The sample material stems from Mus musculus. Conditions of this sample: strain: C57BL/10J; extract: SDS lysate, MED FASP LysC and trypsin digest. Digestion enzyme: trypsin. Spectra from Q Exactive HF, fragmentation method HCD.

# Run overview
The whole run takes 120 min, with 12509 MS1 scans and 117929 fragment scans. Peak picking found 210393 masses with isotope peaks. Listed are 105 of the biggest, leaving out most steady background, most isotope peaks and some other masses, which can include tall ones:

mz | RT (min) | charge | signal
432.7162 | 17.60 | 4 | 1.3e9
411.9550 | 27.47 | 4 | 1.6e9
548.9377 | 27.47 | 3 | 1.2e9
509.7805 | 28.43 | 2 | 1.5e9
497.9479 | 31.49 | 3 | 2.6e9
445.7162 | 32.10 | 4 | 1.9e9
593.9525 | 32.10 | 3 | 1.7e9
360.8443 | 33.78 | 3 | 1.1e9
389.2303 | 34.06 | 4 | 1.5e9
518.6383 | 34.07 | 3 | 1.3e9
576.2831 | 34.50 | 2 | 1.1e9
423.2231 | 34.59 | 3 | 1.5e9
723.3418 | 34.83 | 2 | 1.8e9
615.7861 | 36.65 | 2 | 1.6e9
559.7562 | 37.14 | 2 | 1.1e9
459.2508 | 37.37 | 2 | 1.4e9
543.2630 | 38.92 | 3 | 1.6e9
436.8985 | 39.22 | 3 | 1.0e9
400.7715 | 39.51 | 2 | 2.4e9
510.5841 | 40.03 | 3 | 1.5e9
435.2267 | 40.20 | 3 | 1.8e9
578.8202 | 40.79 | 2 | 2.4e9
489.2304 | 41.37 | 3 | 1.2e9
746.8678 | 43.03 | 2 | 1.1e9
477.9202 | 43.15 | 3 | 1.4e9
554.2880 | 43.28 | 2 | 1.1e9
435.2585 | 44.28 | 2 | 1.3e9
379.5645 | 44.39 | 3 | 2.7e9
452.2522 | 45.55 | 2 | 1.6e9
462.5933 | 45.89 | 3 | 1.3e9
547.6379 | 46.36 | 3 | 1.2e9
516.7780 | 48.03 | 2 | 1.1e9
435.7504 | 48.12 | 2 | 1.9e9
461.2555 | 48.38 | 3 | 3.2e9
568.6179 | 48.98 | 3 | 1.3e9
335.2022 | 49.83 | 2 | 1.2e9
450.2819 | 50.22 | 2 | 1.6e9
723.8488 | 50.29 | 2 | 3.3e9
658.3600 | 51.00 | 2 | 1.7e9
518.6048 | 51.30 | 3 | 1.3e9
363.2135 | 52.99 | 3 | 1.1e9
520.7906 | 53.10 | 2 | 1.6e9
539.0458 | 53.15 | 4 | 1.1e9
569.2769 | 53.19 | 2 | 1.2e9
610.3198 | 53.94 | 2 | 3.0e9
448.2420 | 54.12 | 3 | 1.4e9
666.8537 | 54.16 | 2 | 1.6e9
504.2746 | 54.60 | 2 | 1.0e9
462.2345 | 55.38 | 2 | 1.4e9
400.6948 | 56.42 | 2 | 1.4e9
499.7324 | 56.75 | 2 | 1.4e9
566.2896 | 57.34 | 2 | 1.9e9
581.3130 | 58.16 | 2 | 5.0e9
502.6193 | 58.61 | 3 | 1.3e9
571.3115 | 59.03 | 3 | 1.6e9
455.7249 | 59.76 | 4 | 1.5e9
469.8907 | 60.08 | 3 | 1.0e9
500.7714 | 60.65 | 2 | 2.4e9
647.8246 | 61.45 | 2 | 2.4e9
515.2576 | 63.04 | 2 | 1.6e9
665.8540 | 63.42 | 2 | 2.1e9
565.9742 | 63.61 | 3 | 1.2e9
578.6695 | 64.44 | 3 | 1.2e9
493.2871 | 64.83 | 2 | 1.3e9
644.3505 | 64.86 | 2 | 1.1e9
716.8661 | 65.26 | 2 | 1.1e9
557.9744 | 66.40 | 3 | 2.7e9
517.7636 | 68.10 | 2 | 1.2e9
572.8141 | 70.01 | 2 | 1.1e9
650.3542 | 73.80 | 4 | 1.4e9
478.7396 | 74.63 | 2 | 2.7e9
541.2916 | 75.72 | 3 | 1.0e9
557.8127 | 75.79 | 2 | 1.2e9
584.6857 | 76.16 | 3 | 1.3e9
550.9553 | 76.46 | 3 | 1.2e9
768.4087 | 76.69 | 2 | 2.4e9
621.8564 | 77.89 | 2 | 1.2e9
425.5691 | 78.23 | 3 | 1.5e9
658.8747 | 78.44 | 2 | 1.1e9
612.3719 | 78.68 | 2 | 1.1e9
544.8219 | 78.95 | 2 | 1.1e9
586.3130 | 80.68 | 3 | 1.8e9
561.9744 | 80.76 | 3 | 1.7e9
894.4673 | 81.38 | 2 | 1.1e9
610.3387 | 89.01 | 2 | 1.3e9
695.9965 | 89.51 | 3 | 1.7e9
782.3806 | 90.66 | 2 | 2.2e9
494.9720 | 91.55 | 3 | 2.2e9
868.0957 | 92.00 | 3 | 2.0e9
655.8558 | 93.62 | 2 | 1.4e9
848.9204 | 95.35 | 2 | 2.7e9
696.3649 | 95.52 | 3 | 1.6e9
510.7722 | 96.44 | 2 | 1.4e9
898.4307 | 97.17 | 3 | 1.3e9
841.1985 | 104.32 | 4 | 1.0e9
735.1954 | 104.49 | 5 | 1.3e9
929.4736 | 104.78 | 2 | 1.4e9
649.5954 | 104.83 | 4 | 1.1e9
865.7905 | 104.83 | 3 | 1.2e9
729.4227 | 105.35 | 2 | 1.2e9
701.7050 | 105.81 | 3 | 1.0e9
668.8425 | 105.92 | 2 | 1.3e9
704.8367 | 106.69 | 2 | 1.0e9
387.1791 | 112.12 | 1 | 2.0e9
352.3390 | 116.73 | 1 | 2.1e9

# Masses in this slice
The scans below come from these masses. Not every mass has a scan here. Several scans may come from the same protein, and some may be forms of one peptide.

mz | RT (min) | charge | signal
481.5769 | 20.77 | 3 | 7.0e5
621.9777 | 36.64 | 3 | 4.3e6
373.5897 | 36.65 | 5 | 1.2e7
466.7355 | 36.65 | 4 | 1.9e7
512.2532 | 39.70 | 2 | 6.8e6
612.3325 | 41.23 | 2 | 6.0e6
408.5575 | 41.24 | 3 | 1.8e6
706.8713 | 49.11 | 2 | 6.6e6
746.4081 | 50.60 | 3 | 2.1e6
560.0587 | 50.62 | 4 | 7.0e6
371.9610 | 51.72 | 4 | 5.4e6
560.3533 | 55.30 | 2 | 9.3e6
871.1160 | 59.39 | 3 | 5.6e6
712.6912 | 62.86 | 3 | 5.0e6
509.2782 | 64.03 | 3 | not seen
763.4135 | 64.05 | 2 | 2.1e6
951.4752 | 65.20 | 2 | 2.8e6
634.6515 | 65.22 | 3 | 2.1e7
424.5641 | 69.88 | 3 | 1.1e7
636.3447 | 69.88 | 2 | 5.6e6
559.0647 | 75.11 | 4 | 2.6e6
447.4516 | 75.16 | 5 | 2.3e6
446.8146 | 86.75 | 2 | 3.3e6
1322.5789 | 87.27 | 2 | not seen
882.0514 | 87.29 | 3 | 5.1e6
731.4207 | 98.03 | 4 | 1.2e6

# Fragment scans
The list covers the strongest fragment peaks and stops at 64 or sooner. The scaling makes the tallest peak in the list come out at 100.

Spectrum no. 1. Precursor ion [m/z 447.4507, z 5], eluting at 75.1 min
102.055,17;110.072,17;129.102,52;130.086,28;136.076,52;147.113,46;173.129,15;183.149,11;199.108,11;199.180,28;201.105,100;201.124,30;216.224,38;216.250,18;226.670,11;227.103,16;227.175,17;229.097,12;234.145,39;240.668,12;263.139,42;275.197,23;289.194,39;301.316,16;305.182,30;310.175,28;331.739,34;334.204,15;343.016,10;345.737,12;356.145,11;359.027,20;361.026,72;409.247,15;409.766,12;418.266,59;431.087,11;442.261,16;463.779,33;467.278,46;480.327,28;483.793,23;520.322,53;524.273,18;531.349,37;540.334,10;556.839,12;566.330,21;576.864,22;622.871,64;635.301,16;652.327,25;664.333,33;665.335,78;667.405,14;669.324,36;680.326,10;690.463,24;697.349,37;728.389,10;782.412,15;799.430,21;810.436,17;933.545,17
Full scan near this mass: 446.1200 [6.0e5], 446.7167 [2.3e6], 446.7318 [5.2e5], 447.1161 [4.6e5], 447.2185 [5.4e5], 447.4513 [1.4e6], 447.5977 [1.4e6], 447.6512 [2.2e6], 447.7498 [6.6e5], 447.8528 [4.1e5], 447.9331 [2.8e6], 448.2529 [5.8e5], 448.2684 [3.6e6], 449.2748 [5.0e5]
Marked peaks:
| m/z | ion |
|---|---|
| 147.11 | y1 |
| 667.41 | y5 |
| 334.20 | y5^2 |
| 483.79 | y8^2 |
| 540.33 | y9^2 |
| 728.39 | b6 |
| 799.43 | b7 |
| 129.10 | y1-H2O |
| 130.09 | y1-NH3 |
| 782.41 | b7-NH3 |
| 669.32 | b12-NH3^2 |
| 102.06 | a1 |
| 110.07 | immonium H |
Best match: EDRTLIAPEELSLVHNLRK [fairly confident]
Protein: Small ribosomal subunit protein mS29 (Dap3, Q9ER88)
Probable second peptide in the scan: DLKPENLLLASK (3+), giving y2 234.15, y3 305.18, y4 418.27, y5 531.35, b6 697.35, b7 810.44

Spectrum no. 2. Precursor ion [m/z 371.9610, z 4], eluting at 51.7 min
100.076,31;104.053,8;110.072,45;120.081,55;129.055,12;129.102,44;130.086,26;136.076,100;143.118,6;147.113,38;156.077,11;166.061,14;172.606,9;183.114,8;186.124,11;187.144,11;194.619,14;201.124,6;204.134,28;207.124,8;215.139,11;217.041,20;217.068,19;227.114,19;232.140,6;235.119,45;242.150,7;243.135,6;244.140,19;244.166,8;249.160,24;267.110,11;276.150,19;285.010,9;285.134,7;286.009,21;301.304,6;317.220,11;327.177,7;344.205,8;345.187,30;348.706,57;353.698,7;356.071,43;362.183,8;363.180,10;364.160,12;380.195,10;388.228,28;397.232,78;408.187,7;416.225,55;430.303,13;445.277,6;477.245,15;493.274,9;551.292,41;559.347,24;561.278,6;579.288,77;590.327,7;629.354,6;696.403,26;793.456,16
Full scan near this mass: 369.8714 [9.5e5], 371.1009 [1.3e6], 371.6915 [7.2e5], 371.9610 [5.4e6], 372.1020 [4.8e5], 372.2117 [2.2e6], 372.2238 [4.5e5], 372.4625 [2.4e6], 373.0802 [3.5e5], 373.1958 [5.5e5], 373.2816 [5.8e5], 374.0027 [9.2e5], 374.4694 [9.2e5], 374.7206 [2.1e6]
Marked peaks:
| m/z | ion |
|---|---|
| 147.11 | y1 |
| 204.13 | y2 |
| 317.22 | y3 |
| 430.30 | y4 |
| 559.35 | y5 |
| 696.40 | y6 |
| 348.71 | y6^2 |
| 793.46 | y7 |
| 397.23 | y7^2 |
| 244.14 | b2 |
| 345.19 | b3 |
| 416.23 | b4 |
| 579.29 | b5 |
| 129.10 | y1-H2O |
| 130.09 | y1-NH3 |
| 186.12 | y2-H2O |
| 388.23 | y7-H2O^2 |
| 227.11 | b2-NH3 |
| 327.18 | b3-H2O |
| 561.28 | b5-H2O |
| 551.29 | a5 |
| 207.12 | int PH-CO |
| 215.14 | int EL-CO |
| 235.12 | int PH |
| 243.14 | int EL |
| 267.11 | int HE |
| 362.18 | int HEL-H2O |
| 364.16 | int PHE |
| 380.20 | int HEL |
| 477.25 | int LPHE |
| 493.27 | int HELL |
| 590.33 | int PHELL |
| 110.07 | immonium H |
| 136.08 | immonium Y |
Best match: SRTAYLPHELLGK [confident]
Protein: Small ribosomal subunit protein mS29 (Dap3, Q9ER88)

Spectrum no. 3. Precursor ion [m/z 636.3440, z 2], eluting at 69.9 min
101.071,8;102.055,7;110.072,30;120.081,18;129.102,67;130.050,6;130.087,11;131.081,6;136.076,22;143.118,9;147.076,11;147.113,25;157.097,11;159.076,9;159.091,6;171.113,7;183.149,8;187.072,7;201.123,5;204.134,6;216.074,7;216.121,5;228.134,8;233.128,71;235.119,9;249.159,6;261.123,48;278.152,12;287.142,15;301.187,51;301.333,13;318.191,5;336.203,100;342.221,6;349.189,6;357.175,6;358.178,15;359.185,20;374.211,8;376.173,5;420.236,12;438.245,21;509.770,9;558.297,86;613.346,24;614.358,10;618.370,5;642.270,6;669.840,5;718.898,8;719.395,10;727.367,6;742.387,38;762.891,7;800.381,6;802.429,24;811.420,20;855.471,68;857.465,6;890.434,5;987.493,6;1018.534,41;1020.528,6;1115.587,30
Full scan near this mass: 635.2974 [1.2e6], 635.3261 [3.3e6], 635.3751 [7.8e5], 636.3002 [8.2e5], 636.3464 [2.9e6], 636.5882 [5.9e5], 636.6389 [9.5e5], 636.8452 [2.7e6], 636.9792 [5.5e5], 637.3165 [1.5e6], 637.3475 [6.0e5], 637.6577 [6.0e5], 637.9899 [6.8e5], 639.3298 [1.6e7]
Marked peaks:
| m/z | ion |
|---|---|
| 147.11 | y1 |
| 613.35 | y4 |
| 742.39 | y5 |
| 855.47 | y6 |
| 1018.53 | y7 |
| 509.77 | y7^2 |
| 1115.59 | y8 |
| 558.30 | y8^2 |
| 157.10 | b2 |
| 130.09 | y1-NH3 |
| 129.10 | a2 |
| 102.06 | immonium E |
| 120.08 | immonium F |
| 136.08 | immonium Y |
Best match: GVPYLEFRYK [confident]
Protein: SH3 and multiple ankyrin repeat domains protein 1 (Shank1, D3YZU1)

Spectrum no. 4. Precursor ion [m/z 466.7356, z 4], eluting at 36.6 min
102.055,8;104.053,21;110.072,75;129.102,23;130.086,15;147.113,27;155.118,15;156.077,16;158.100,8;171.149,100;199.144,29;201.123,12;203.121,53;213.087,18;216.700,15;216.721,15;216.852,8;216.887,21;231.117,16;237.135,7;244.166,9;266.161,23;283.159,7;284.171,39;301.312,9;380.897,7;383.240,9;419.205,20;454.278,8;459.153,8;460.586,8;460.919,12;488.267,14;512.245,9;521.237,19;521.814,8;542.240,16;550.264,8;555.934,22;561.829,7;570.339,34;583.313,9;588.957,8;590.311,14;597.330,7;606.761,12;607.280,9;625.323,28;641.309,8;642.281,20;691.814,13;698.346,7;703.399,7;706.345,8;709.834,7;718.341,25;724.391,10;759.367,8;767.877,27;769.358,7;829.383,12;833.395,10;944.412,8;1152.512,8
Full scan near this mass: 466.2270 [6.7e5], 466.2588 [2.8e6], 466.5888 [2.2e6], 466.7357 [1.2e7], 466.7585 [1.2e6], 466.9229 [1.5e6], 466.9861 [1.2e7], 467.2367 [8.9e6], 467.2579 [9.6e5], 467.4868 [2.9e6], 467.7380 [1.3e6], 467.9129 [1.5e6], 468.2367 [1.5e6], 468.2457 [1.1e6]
Marked peaks:
| m/z | ion |
|---|---|
| 147.11 | y1 |
| 284.17 | y2 |
| 383.24 | y3 |
| 454.28 | y4 |
| 698.35 | y6 |
| 829.38 | y7 |
| 944.41 | y8 |
| 521.24 | y9^2 |
| 718.34 | y12^2 |
| 767.88 | y13^2 |
| 833.40 | y14^2 |
| 555.93 | y14^3 |
| 588.96 | y15^3 |
| 199.14 | b2 |
| 641.31 | b11^2 |
| 129.10 | y1-H2O |
| 130.09 | y1-NH3 |
| 266.16 | y2-H2O |
| 283.16 | y5-H2O^2 |
| 709.83 | y12-NH3^2 |
| 759.37 | y13-NH3^2 |
| 171.15 | a2 |
| 201.12 | int VT |
| 203.12 | int VM-CO |
| 213.09 | int PD |
| 231.12 | int VM |
| 237.14 | int VH |
| 459.15 | int PDMD |
| 488.27 | int MVTR |
| 102.06 | immonium E |
| 104.05 | immonium M |
| 110.07 | immonium H |
Best match: VVMVTRHPDMDEAVHK [confident]
Protein: SH3 and multiple ankyrin repeat domains protein 1 (Shank1, D3YZU1)

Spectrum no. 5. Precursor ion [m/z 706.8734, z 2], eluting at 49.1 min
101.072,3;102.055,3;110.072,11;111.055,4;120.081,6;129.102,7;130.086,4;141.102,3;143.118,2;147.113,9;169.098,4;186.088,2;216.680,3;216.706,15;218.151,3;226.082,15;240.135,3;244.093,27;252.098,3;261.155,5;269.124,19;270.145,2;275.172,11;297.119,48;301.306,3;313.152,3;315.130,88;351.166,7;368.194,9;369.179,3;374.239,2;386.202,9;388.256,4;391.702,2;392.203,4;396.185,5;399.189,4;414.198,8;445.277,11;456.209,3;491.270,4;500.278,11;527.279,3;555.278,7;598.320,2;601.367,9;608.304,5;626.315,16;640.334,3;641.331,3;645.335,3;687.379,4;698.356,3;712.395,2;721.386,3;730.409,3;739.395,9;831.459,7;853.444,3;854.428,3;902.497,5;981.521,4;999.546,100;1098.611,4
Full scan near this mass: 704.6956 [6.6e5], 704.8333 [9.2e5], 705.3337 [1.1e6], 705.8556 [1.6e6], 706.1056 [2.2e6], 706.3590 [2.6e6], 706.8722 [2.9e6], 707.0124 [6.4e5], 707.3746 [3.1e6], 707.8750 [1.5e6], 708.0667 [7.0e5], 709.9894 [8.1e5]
Marked peaks:
| m/z | ion |
|---|---|
| 147.11 | y1 |
| 261.16 | y2 |
| 374.24 | y3 |
| 445.28 | y4 |
| 601.37 | y6 |
| 730.41 | y7 |
| 831.46 | y8 |
| 902.50 | y9 |
| 999.55 | y10 |
| 500.28 | y10^2 |
| 1098.61 | y11 |
| 244.09 | b2 |
| 315.13 | b3 |
| 414.20 | b4 |
| 129.10 | y1-H2O |
| 130.09 | y1-NH3 |
| 712.40 | y7-H2O |
| 491.27 | y10-H2O^2 |
| 226.08 | b2-H2O |
| 297.12 | b3-H2O |
| 396.19 | b4-H2O |
| 102.06 | a1 |
| 386.20 | a4 |
| 698.36 | prec-NH3^2 |
| 141.10 | int PA-CO |
| 169.10 | int PA |
| 186.09 | int NA |
| 270.15 | int PAT |
| 399.19 | int PATE |
| 456.21 | int PATEG |
| 555.28 | int PATEGV |
Best match: ENAVPATEGVAINK [confident]
Protein: TSC22 domain family protein 1 (Tsc22d1, P62500)

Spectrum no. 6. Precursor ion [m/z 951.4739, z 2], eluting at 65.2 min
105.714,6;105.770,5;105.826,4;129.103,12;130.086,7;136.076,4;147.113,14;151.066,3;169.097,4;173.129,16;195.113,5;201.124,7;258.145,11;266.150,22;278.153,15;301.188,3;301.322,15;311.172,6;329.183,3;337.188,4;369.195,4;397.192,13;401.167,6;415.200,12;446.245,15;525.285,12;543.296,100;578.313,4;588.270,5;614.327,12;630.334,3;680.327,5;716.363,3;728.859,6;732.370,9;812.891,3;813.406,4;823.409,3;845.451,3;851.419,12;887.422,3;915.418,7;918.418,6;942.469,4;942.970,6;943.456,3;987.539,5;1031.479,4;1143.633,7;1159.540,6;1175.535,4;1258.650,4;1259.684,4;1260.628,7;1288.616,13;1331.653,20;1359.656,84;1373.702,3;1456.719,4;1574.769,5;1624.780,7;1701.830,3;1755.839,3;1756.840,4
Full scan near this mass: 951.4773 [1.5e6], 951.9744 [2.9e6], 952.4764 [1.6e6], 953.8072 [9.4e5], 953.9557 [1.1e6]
Marked peaks:
| m/z | ion |
|---|---|
| 147.11 | y1 |
| 278.15 | y2 |
| 446.25 | y4 |
| 543.30 | y5 |
| 614.33 | y6 |
| 987.54 | y9 |
| 1143.63 | y10 |
| 1258.65 | y11 |
| 1373.70 | y12 |
| 1701.83 | y16 |
| 851.42 | y16^2 |
| 201.12 | b2 |
| 258.15 | b3 |
| 329.18 | b4 |
| 915.42 | b9 |
| 1175.54 | b11 |
| 588.27 | b11^2 |
| 1288.62 | b12 |
| 1359.66 | b13 |
| 680.33 | b13^2 |
| 1456.72 | b14 |
| 728.86 | b14^2 |
| 1624.78 | b16 |
| 1755.84 | b17 |
| 129.10 | y1-H2O |
| 130.09 | y1-NH3 |
| 311.17 | b4-H2O |
| 173.13 | a2 |
| 301.19 | a4 |
| 887.42 | a9 |
| 1260.63 | a12 |
| 1331.65 | a13 |
| 942.47 | prec-H2O^2 |
| 942.97 | prec-NH3^2 |
| 169.10 | int AP |
| 195.11 | int PP |
| 266.15 | int APP |
| 337.19 | int APPA |
| 397.19 | int PPAM |
| 136.08 | immonium Y |
| 1756.84 | b17 13C |
Best match: SIGAAEDDRPYLAPPAMK [confident]
Protein: SH3 and multiple ankyrin repeat domains protein 1 (Shank1, D3YZU1)

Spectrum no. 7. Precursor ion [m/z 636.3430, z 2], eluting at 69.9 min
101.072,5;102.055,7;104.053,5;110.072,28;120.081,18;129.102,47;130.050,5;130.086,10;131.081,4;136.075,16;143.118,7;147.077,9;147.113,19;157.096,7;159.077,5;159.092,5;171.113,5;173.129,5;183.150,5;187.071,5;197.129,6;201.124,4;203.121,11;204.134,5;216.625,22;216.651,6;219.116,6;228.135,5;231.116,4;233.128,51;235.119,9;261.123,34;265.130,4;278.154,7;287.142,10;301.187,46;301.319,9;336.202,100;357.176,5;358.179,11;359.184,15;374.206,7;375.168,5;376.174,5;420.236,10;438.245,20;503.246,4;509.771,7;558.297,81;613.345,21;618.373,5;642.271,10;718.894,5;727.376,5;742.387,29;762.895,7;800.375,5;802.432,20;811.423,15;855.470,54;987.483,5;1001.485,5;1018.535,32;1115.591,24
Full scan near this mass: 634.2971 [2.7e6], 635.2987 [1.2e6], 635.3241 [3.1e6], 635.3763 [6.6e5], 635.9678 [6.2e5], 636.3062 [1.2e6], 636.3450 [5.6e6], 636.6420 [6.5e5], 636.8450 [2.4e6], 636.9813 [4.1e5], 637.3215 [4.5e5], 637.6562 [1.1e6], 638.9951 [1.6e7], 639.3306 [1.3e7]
Same precursor as scan 3 and at about the same time. The peaks in common include scan 3's y1, y4, y5, y6, y7, y7^2, y8 and y8^2.
Marked peaks:
| m/z | ion |
|---|---|
| 147.11 | y1 |
| 613.35 | y4 |
| 742.39 | y5 |
| 855.47 | y6 |
| 1018.54 | y7 |
| 509.77 | y7^2 |
| 1115.59 | y8 |
| 558.30 | y8^2 |
| 157.10 | b2 |
| 130.09 | y1-NH3 |
| 129.10 | a2 |
| 374.21 | int PYL |
| 503.25 | int PYLE |
| 102.06 | immonium E |
| 120.08 | immonium F |
| 136.08 | immonium Y |
Best match: GVPYLEFRYK [confident]
Protein: SH3 and multiple ankyrin repeat domains protein 1 (Shank1, D3YZU1)

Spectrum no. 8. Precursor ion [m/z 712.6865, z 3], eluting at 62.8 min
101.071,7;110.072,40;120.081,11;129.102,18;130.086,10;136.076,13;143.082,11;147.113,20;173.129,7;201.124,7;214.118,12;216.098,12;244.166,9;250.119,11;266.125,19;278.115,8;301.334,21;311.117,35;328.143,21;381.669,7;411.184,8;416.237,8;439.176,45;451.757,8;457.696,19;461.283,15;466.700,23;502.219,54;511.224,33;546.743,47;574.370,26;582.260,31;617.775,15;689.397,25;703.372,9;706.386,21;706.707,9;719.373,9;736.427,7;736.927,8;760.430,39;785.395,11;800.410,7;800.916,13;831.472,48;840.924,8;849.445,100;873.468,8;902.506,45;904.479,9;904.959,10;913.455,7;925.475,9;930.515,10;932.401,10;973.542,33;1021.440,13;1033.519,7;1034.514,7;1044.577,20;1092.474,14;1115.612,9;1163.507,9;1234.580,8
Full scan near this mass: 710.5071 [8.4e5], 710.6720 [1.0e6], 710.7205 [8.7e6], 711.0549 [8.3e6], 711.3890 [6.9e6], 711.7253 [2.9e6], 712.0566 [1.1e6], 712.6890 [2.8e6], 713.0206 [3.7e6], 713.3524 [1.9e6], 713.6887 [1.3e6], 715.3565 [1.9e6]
Marked peaks:
| m/z | ion |
|---|---|
| 147.11 | y1 |
| 461.28 | y4 |
| 574.37 | y5 |
| 689.40 | y6 |
| 760.43 | y7 |
| 831.47 | y8 |
| 416.24 | y8^2 |
| 902.51 | y9 |
| 451.76 | y9^2 |
| 973.54 | y10 |
| 1044.58 | y11 |
| 1115.61 | y12 |
| 800.92 | y17^2 |
| 849.45 | y18^2 |
| 311.12 | b2 |
| 439.18 | b3 |
| 381.67 | b6^2 |
| 1021.44 | b9 |
| 511.22 | b9^2 |
| 1092.47 | b10 |
| 546.74 | b10^2 |
| 1163.51 | b11 |
| 582.26 | b11^2 |
| 617.78 | b12^2 |
| 129.10 | y1-H2O |
| 130.09 | y1-NH3 |
| 840.92 | y18-NH3^2 |
| 904.96 | y19-NH3^2 |
| 466.70 | b8-H2O^2 |
| 502.22 | b9-H2O^2 |
| 411.18 | a3 |
| 143.08 | int AA |
| 173.13 | int IS-CO |
| 201.12 | int IS |
| 214.12 | int AAA |
| 266.13 | int HQ |
| 101.07 | immonium Q |
| 110.07 | immonium H |
Best match: [Acetyl]-MHQPPESTAAAAAAADISARK [confident]
Protein: TSC22 domain family protein 1 (Tsc22d1, P62500)

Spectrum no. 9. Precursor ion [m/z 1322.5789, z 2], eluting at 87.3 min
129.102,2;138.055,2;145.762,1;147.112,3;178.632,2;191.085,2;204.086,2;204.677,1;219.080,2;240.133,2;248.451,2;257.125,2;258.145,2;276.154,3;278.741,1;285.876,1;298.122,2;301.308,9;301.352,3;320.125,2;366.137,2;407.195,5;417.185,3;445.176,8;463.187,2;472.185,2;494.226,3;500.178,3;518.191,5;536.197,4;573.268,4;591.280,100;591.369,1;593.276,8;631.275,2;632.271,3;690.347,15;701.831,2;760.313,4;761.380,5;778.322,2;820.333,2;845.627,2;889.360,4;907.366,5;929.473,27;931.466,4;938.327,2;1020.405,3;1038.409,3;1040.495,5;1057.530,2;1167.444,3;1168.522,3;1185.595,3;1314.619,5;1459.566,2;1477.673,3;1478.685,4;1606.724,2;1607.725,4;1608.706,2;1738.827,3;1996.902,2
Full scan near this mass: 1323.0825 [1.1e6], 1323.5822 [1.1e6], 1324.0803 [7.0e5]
Marked peaks:
| m/z | ion |
|---|---|
| 147.11 | y1 |
| 276.15 | y2 |
| 407.20 | y3 |
| 494.23 | y4 |
| 591.28 | y5 |
| 690.35 | y6 |
| 761.38 | y7 |
| 929.47 | y9 |
| 1057.53 | y10 |
| 1185.60 | y11 |
| 1314.62 | y12 |
| 1477.67 | y13 |
| 1606.72 | y14 |
| 219.08 | b2 |
| 320.13 | b3 |
| 536.20 | b5 |
| 778.32 | b7 |
| 907.37 | b8 |
| 1038.41 | b9 |
| 1167.44 | b10 |
| 1459.57 | b12 |
| 129.10 | y1-H2O |
| 258.15 | y2-H2O |
| 573.27 | y5-H2O |
| 1040.50 | y10-NH3 |
| 518.19 | b5-H2O |
| 631.28 | b6-H2O |
| 760.31 | b7-H2O |
| 889.36 | b8-H2O |
| 1020.41 | b9-H2O |
| 191.09 | a2 |
| 240.13 | int PAA |
| 257.13 | int QQ |
| 445.18 | int PSME |
| 1478.69 | y13 13C |
| 1607.73 | y14 13C |
Best match: SMTSELEEMEYEQQPAAVPSMEK [confident]
Protein: a variant or close relative of SH3 and multiple ankyrin repeat domains protein 1 (Shank1, D3YZU1)

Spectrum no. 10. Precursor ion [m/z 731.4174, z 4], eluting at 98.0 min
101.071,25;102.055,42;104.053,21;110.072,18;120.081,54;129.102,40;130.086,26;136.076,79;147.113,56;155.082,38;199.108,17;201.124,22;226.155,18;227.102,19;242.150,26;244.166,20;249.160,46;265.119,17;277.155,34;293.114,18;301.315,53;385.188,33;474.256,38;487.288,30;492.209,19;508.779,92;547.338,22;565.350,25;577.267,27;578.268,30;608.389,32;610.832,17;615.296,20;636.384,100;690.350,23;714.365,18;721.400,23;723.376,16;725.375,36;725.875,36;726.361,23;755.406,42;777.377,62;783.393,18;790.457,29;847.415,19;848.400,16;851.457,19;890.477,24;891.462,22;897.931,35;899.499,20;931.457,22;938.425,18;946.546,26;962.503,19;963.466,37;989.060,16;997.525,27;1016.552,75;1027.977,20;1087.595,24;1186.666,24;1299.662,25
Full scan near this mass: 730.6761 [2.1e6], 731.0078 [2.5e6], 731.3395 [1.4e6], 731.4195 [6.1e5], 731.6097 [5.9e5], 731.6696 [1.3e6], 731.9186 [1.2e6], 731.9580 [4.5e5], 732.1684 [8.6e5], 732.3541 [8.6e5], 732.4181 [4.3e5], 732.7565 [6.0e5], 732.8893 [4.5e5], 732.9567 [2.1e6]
Marked peaks:
| m/z | ion |
|---|---|
| 147.11 | y1 |
| 487.29 | y5 |
| 721.40 | y7 |
| 1016.55 | y10 |
| 508.78 | y10^2 |
| 1299.66 | y13 |
| 989.06 | y19^2 |
| 565.35 | b5 |
| 636.38 | b6 |
| 790.46 | b8 |
| 946.55 | b10 |
| 129.10 | y1-H2O |
| 130.09 | y1-NH3 |
| 547.34 | b5-H2O |
| 608.39 | a6 |
| 101.07 | immonium Q |
| 102.06 | immonium E |
| 110.07 | immonium H |
Best match: RLPPTAPGVGPLLLQLGPEPPTPHPGVSK [fairly confident]
Protein: SH3 and multiple ankyrin repeat domains protein 1 (Shank1, D3YZU1)

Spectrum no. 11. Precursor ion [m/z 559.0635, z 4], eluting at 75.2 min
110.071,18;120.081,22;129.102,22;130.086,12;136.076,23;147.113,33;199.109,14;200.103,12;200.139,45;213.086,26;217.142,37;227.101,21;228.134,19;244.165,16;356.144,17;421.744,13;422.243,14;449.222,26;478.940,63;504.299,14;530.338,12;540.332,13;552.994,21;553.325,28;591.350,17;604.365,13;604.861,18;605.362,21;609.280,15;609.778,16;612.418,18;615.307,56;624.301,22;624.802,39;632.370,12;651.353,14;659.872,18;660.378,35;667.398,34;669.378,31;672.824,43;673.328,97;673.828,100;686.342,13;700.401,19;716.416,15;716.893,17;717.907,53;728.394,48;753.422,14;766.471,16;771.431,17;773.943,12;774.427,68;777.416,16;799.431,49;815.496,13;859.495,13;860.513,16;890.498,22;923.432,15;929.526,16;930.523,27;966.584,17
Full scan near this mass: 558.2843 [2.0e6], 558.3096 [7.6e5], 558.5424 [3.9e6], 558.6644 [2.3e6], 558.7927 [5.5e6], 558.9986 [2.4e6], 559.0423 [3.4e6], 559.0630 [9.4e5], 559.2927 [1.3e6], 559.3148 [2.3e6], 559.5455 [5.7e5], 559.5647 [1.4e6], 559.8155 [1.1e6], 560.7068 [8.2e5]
Same neutral mass as scan 1, in a different charge state and at about the same time. Shared peaks include scan 1's b6, b7, y1, y5 and y9^2.
Marked peaks:
| m/z | ion |
|---|---|
| 147.11 | y1 |
| 530.34 | y4 |
| 667.40 | y5 |
| 766.47 | y6 |
| 966.58 | y8 |
| 540.33 | y9^2 |
| 604.86 | y10^2 |
| 669.38 | y11^2 |
| 717.91 | y12^2 |
| 478.94 | y12^3 |
| 753.42 | y13^2 |
| 615.31 | b5 |
| 728.39 | b6 |
| 799.43 | b7 |
| 129.10 | y1-H2O |
| 130.09 | y1-NH3 |
| 200.14 | y3-NH3^2 |
| 660.38 | y11-H2O^2 |
| 700.40 | a6 |
| 771.43 | a7 |
| 356.14 | int PEE |
| 110.07 | immonium H |
| 605.36 | y10^2 13C |
Best match: EDRTLIAPEELSLVHNLRK [confident]
Protein: Small ribosomal subunit protein mS29 (Dap3, Q9ER88)

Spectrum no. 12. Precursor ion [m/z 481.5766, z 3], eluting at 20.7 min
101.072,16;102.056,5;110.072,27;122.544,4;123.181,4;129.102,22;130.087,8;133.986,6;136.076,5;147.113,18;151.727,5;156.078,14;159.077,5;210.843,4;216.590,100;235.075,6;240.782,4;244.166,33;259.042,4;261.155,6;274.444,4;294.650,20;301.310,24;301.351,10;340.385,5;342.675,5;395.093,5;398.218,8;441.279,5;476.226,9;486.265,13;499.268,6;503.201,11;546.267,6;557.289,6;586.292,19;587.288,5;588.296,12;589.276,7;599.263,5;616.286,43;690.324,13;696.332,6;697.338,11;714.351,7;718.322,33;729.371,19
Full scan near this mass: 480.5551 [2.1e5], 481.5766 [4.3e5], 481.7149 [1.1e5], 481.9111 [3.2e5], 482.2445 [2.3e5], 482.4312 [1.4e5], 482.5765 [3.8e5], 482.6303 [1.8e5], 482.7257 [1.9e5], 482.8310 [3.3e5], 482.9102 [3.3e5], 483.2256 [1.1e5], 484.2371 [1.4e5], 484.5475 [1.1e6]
Marked peaks:
| m/z | ion |
|---|---|
| 147.11 | y1 |
| 261.16 | y2 |
| 398.22 | y3 |
| 499.27 | y4 |
| 586.29 | y5 |
| 714.35 | y6 |
| 503.20 | b4 |
| 616.29 | b5 |
| 729.37 | b6 |
| 129.10 | y1-H2O |
| 130.09 | y1-NH3 |
| 696.33 | y6-H2O |
| 599.26 | b5-NH3 |
| 101.07 | immonium Q |
| 102.06 | immonium E |
| 110.07 | immonium H |
Best match: NCRELLQSTHNK [confident]
Protein: Small ribosomal subunit protein mS29 (Dap3, Q9ER88)

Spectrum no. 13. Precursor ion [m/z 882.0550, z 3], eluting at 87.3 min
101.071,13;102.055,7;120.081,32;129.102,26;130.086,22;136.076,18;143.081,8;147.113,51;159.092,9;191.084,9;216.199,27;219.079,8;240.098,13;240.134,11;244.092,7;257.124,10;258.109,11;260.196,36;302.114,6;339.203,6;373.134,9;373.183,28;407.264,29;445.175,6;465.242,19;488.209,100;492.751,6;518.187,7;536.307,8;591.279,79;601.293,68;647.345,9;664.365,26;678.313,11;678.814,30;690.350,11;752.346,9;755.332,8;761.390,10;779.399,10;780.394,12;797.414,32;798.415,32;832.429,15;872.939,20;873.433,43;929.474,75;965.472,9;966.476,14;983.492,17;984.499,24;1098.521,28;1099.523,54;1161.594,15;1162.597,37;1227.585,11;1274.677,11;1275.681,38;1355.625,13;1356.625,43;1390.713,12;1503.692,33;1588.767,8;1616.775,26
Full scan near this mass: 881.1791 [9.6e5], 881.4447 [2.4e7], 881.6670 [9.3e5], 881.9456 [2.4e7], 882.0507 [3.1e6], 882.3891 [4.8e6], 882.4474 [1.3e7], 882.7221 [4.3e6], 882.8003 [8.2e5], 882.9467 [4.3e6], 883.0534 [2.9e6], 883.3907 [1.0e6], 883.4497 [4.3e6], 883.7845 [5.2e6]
The same neutral mass as scan 9, at another charge and at about the same time. Recurring here: that scan's b2, y1, y5, y6, y7 and y9.
Marked peaks:
| m/z | ion |
|---|---|
| 147.11 | y1 |
| 591.28 | y5 |
| 690.35 | y6 |
| 761.39 | y7 |
| 832.43 | y8 |
| 929.47 | y9 |
| 465.24 | y9^2 |
| 219.08 | b2 |
| 129.10 | y1-H2O |
| 130.09 | y1-NH3 |
| 302.11 | b3-H2O |
| 518.19 | b5-H2O |
| 191.08 | a2 |
| 240.13 | int PAA |
| 339.20 | int PAAV |
| 445.18 | int PSME |
| 101.07 | immonium Q |
| 102.06 | immonium E |
| 136.08 | immonium Y |
Best match: SMTSELEEMEYEQQPAAVPSMEK [fairly confident]
Protein: a variant or close relative of SH3 and multiple ankyrin repeat domains protein 1 (Shank1, D3YZU1)
Probable second peptide in the scan: RTDDIPVWDQEFLK (2+), giving y2 260.20, b3 373.18, y3 407.26, b4 488.21, y4 536.31, b5 601.29, y5 664.37, y6 779.40, b7 797.41, y7 965.47, b8 983.49, b9 1098.52, y9 1161.59, y10 1274.68, b11 1355.63

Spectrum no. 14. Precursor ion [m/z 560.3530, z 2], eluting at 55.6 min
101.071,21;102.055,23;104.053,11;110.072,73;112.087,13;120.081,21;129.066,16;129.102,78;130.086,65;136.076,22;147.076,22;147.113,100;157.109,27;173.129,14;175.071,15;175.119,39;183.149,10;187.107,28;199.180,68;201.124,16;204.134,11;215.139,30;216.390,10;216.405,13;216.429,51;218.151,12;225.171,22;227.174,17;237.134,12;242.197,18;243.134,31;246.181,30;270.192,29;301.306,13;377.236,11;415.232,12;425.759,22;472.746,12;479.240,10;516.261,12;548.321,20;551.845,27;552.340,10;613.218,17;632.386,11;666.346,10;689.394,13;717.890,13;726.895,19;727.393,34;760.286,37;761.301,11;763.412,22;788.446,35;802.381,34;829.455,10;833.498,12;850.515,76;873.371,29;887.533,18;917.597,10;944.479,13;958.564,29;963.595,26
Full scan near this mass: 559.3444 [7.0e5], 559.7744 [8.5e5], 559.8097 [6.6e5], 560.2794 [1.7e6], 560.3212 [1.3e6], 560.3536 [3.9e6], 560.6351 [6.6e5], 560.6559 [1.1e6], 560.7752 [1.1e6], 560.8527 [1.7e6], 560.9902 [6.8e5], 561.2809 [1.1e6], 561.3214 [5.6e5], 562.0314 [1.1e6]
Marked peaks:
| m/z | ion |
|---|---|
| 175.12 | y1 |
| 377.24 | y7^2 |
| 850.52 | y8 |
| 425.76 | y8^2 |
| 963.60 | y9 |
| 270.19 | b2 |
| 632.39 | b6 |
| 157.11 | y1-H2O |
| 833.50 | y8-NH3 |
| 242.20 | a2 |
| 551.85 | prec-NH3^2 |
| 112.09 | immonium R-NH3 |
Best match: RLPPPAISLR [confident]
Protein: SH3 and multiple ankyrin repeat domains protein 1 (Shank1, D3YZU1)

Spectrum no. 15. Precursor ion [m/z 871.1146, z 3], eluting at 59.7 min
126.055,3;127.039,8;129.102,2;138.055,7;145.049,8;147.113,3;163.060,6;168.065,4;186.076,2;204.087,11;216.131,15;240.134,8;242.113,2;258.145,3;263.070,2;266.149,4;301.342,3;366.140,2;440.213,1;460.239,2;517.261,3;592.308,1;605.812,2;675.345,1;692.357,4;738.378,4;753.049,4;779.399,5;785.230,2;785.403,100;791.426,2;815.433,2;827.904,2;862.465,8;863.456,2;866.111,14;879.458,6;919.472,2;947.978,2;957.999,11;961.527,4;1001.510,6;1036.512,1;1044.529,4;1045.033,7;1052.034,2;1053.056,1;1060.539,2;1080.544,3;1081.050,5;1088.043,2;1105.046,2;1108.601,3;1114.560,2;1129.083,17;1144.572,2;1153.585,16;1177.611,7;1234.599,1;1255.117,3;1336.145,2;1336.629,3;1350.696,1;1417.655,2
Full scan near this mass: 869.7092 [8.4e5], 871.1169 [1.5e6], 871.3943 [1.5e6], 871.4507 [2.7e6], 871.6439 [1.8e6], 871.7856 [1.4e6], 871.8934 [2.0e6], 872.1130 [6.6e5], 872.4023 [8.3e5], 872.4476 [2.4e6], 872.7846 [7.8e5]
Marked peaks:
| m/z | ion |
|---|---|
| 147.11 | y1 |
| 460.24 | y4 |
| 517.26 | y5 |
| 879.46 | y9 |
| 815.43 | y16^2 |
| 958.00 | y19^2 |
| 1001.51 | y20^2 |
| 1045.03 | y21^2 |
| 1080.54 | y22^2 |
| 1129.08 | y23^2 |
| 1177.61 | y24^2 |
| 785.40 | y24^3 |
| 258.15 | b3 |
| 129.10 | y1-H2O |
| 1234.60 | y12-NH3 |
| 1036.51 | y21-NH3^2 |
| 240.13 | b3-H2O |
| 592.31 | b7-H2O |
| 242.11 | int GPS |
| 266.15 | int PPA |
| 440.21 | int PPASS |
| 1081.05 | y22^2 13C |
Best match: GSLPPASSPTSPALPRSEPPPAGPSEK [fairly confident]
Protein: SH3 and multiple ankyrin repeat domains protein 1 (Shank1, D3YZU1)

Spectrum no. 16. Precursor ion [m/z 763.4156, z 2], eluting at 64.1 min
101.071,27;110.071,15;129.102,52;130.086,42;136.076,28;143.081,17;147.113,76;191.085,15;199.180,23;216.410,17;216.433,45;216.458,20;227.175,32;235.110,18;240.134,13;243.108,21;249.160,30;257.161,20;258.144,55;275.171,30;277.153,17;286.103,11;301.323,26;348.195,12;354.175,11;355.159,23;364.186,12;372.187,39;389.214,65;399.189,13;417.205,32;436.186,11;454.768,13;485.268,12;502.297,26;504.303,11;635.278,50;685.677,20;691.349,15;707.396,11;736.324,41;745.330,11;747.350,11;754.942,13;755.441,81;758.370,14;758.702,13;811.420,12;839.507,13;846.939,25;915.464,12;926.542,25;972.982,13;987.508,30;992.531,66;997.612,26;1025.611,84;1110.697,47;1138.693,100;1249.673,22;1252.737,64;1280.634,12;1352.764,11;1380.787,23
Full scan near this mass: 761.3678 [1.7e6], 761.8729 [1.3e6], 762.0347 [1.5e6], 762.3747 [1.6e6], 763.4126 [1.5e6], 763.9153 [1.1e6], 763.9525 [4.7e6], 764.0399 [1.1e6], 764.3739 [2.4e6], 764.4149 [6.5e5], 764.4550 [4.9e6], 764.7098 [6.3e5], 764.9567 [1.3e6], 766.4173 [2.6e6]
Marked peaks:
| m/z | ion |
|---|---|
| 147.11 | y1 |
| 992.53 | y9 |
| 1249.67 | y12 |
| 277.15 | b2 |
| 364.19 | b3 |
| 1280.63 | b12 |
| 129.10 | y1-H2O |
| 130.09 | y1-NH3 |
| 249.16 | a2 |
| 136.08 | immonium Y |
Best match: LYSAVPGRSFMAVK [fairly confident]
Protein: SH3 and multiple ankyrin repeat domains protein 1 (Shank1, D3YZU1)

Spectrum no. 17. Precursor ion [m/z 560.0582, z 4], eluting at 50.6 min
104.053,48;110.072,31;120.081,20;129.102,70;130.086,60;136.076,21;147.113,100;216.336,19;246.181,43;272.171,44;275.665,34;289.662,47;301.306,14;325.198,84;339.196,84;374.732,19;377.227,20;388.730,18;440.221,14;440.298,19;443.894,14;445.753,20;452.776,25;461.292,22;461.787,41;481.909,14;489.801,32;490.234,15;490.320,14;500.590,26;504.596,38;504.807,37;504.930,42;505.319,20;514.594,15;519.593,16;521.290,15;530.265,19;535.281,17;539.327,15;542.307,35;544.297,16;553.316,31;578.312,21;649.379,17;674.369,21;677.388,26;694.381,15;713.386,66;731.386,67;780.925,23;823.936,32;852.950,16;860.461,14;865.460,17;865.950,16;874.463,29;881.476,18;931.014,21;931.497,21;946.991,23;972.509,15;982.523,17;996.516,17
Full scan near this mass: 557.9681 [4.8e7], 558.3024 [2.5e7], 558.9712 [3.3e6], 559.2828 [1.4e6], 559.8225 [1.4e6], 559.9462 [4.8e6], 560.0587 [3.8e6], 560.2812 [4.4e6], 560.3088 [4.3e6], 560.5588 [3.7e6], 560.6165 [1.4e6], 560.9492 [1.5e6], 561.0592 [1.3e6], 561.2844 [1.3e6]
Marked peaks:
| m/z | ion |
|---|---|
| 147.11 | y1 |
| 246.18 | y2 |
| 377.23 | y3 |
| 674.37 | y12^2 |
| 731.39 | y13^2 |
| 780.93 | y14^2 |
| 694.38 | y18^3 |
| 713.39 | y19^3 |
| 578.31 | b5 |
| 289.66 | b5^2 |
| 677.39 | b6 |
| 339.20 | b6^2 |
| 388.73 | b7^2 |
| 445.75 | b8^2 |
| 823.94 | b15^2 |
| 874.46 | b16^2 |
| 931.01 | b17^2 |
| 996.52 | b18^2 |
| 130.09 | y1-NH3 |
| 865.46 | b16-H2O^2 |
| 865.95 | b16-NH3^2 |
| 129.10 | a2 |
| 104.05 | immonium M |
| 110.07 | immonium H |
Best match: VGHRQVVNMIRQGGNTLMVK [confident]
Protein: SH3 and multiple ankyrin repeat domains protein 1 (Shank1, D3YZU1)

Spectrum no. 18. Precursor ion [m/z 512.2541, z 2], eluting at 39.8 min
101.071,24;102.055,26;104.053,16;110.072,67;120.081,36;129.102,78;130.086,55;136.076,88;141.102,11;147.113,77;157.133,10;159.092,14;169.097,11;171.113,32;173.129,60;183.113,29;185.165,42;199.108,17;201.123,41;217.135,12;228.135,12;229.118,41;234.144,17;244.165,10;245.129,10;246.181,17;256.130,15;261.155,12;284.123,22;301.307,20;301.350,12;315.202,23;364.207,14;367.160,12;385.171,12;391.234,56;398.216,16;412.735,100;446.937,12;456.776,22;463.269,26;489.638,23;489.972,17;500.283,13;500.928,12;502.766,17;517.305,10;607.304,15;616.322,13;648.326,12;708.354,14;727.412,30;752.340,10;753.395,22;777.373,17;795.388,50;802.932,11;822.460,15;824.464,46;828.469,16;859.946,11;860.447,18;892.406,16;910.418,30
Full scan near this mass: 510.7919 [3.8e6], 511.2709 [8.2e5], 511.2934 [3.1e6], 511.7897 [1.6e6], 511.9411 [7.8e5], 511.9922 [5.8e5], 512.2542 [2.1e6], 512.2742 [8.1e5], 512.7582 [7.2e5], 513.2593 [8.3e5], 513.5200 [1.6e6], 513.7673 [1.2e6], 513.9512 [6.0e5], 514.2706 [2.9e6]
Marked peaks:
| m/z | ion |
|---|---|
| 147.11 | y1 |
| 391.23 | y3 |
| 607.30 | y5 |
| 708.35 | y6 |
| 795.39 | y7 |
| 910.42 | y8 |
| 229.12 | b2 |
| 129.10 | y1-H2O |
| 130.09 | y1-NH3 |
| 777.37 | y7-H2O |
| 892.41 | y8-H2O |
| 201.12 | a2 |
| 102.06 | immonium E |
| 120.08 | immonium F |
Best match: LDSTSEPFK [confident]
Protein: TSC22 domain family protein 1 (Tsc22d1, P62500)

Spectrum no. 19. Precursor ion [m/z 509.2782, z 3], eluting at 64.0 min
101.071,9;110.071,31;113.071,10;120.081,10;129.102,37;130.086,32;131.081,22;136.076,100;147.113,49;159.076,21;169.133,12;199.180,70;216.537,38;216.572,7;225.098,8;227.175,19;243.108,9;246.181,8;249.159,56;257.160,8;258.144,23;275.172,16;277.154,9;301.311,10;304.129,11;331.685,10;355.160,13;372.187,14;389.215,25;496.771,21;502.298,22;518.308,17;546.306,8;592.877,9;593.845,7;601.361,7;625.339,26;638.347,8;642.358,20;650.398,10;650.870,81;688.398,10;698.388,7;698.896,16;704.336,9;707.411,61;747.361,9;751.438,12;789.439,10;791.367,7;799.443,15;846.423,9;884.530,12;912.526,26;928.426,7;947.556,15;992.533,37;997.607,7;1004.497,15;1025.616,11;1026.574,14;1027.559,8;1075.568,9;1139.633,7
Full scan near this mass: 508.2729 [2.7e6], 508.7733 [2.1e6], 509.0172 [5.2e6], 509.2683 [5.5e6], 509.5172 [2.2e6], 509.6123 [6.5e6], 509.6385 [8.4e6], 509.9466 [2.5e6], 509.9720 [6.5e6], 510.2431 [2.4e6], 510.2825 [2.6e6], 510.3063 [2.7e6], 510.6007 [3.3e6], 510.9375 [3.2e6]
The same neutral mass as scan 16, at another charge and at about the same time. Shared peaks include that scan's b2, y1 and y9.
Marked peaks:
| m/z | ion |
|---|---|
| 147.11 | y1 |
| 246.18 | y2 |
| 992.53 | y9 |
| 496.77 | y9^2 |
| 546.31 | y10^2 |
| 625.34 | y12^2 |
| 277.15 | b2 |
| 129.10 | y1-H2O |
| 130.09 | y1-NH3 |
| 249.16 | a2 |
| 258.14 | int SAV |
| 120.08 | immonium F |
| 136.08 | immonium Y |
Best match: LYSAVPGRSFMAVK [fairly confident]
Protein: SH3 and multiple ankyrin repeat domains protein 1 (Shank1, D3YZU1)

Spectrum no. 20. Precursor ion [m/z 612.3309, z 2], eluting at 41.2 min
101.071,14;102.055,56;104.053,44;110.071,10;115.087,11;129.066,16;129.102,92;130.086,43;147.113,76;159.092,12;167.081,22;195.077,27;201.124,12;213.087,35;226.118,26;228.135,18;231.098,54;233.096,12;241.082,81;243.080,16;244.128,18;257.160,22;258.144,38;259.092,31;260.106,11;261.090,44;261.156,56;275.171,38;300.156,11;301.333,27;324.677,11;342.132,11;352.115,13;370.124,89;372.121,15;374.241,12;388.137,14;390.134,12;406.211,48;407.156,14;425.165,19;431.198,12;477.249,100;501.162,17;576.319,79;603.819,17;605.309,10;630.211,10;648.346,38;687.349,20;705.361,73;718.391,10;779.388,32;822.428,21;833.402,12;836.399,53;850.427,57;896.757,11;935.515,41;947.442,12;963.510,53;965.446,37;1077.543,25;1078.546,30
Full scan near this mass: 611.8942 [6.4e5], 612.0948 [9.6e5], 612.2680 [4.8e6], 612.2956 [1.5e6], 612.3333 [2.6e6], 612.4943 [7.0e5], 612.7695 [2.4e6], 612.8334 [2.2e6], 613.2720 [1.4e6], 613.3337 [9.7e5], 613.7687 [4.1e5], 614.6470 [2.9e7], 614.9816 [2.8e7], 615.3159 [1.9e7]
Marked peaks:
| m/z | ion |
|---|---|
| 147.11 | y1 |
| 261.16 | y2 |
| 374.24 | y3 |
| 576.32 | y5 |
| 648.35 | b5 |
| 324.68 | b5^2 |
| 779.39 | b6 |
| 850.43 | b7 |
| 963.51 | b8 |
| 1077.54 | b9 |
| 129.10 | y1-H2O |
| 130.09 | y1-NH3 |
| 244.13 | y2-NH3 |
| 687.35 | y6-NH3 |
| 833.40 | b7-NH3 |
| 822.43 | a7 |
| 935.52 | a8 |
| 603.82 | prec-NH3^2 |
| 101.07 | immonium Q |
| 104.05 | immonium M |
| 1078.55 | b9 13C |
Best match: RTVYQMALNK [confident]
Protein: SH3 and multiple ankyrin repeat domains protein 1 (Shank1, D3YZU1)
Probable second peptide in the scan: EEEMEVAMQK (2+), giving b2 259.09, y2 275.17, b3 388.14, y3 406.21, y4 477.25, y6 705.36, y7 836.40, y8 965.45

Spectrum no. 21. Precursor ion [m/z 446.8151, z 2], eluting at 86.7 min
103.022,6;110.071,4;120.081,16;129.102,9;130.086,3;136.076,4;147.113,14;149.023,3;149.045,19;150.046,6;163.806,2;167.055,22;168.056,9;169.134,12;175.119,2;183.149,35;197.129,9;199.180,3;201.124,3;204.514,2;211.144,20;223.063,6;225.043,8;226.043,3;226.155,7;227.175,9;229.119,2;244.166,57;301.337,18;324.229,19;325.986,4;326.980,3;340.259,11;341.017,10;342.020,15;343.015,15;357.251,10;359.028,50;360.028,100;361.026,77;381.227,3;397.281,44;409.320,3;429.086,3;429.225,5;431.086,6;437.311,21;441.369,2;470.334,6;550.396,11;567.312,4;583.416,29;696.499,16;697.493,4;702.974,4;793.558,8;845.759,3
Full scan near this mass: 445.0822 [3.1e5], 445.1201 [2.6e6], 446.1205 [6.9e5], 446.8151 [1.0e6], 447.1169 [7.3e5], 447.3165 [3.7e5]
Marked peaks:
| m/z | ion |
|---|---|
| 147.11 | y1 |
| 244.17 | y2 |
| 357.25 | y3 |
| 470.33 | y4 |
| 583.42 | y5 |
| 696.50 | y6 |
| 793.56 | y7 |
| 397.28 | y7^2 |
| 197.13 | b2 |
| 129.10 | y1-H2O |
| 130.09 | y1-NH3 |
| 226.16 | y2-H2O |
| 169.13 | a2 |
| 324.23 | int PIL |
| 340.26 | int ILI |
| 437.31 | int PILI |
| 550.40 | int PILII |
Best match: VPILIIPK [confident]
Protein: Transcription factor HIVEP2 (Hivep2, Q3UHF7)

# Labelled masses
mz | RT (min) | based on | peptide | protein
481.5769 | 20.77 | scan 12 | NCRELLQSTHNK | Dap3
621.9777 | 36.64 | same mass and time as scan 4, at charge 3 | VVMVTRHPDMDEAVHK | Shank1
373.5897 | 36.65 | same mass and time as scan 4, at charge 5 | VVMVTRHPDMDEAVHK | Shank1
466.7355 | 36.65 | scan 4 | VVMVTRHPDMDEAVHK | Shank1
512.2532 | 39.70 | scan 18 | LDSTSEPFK | Tsc22d1
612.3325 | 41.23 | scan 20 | RTVYQMALNK | Shank1
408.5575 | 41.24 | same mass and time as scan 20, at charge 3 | RTVYQMALNK | Shank1
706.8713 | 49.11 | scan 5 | ENAVPATEGVAINK | Tsc22d1
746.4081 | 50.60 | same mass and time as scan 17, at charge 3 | VGHRQVVNMIRQGGNTLMVK | Shank1
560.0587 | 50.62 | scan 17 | VGHRQVVNMIRQGGNTLMVK | Shank1
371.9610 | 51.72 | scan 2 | SRTAYLPHELLGK | Dap3
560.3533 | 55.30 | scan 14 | RLPPPAISLR | Shank1
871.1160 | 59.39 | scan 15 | GSLPPASSPTSPALPRSEPPPAGPSEK | Shank1
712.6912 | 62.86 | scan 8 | [Acetyl]-MHQPPESTAAAAAAADISARK | Tsc22d1
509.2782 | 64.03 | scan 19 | LYSAVPGRSFMAVK | Shank1
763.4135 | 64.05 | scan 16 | LYSAVPGRSFMAVK | Shank1
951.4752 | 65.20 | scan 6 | SIGAAEDDRPYLAPPAMK | Shank1
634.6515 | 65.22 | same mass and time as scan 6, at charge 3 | SIGAAEDDRPYLAPPAMK | Shank1
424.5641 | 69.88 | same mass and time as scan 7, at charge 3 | GVPYLEFRYK | Shank1
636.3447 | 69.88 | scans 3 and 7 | GVPYLEFRYK | Shank1
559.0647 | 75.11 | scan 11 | EDRTLIAPEELSLVHNLRK | Dap3
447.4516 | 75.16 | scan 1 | EDRTLIAPEELSLVHNLRK | Dap3
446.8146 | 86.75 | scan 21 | VPILIIPK | Hivep2
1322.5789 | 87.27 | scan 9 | SMTSELEEMEYEQQPAAVPSMEK | a variant or close relative of Shank1
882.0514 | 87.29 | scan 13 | SMTSELEEMEYEQQPAAVPSMEK | a variant or close relative of Shank1
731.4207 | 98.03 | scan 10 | RLPPTAPGVGPLLLQLGPEPPTPHPGVSK | Shank1

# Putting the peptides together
- Scans 1, 2, 11 and 12: 3 peptides of Small ribosomal subunit protein mS29 (Dap3, Q9ER88). These scans cover residues 157-168, 270-288 and 312-324 of its 391 residues.
- Scans 3, 4, 6, 7, 9, 10, 13, 14, 15, 16, 17, 19 and 20: 10 peptides of SH3 and multiple ankyrin repeat domains protein 1 (Shank1, D3YZU1) or of its close relatives.
- Scans 5, 8 and 18: 3 peptides of TSC22 domain family protein 1 (Tsc22d1, P62500). These scans cover residues 1-21, 417-425 and 438-451 of its 1077 residues.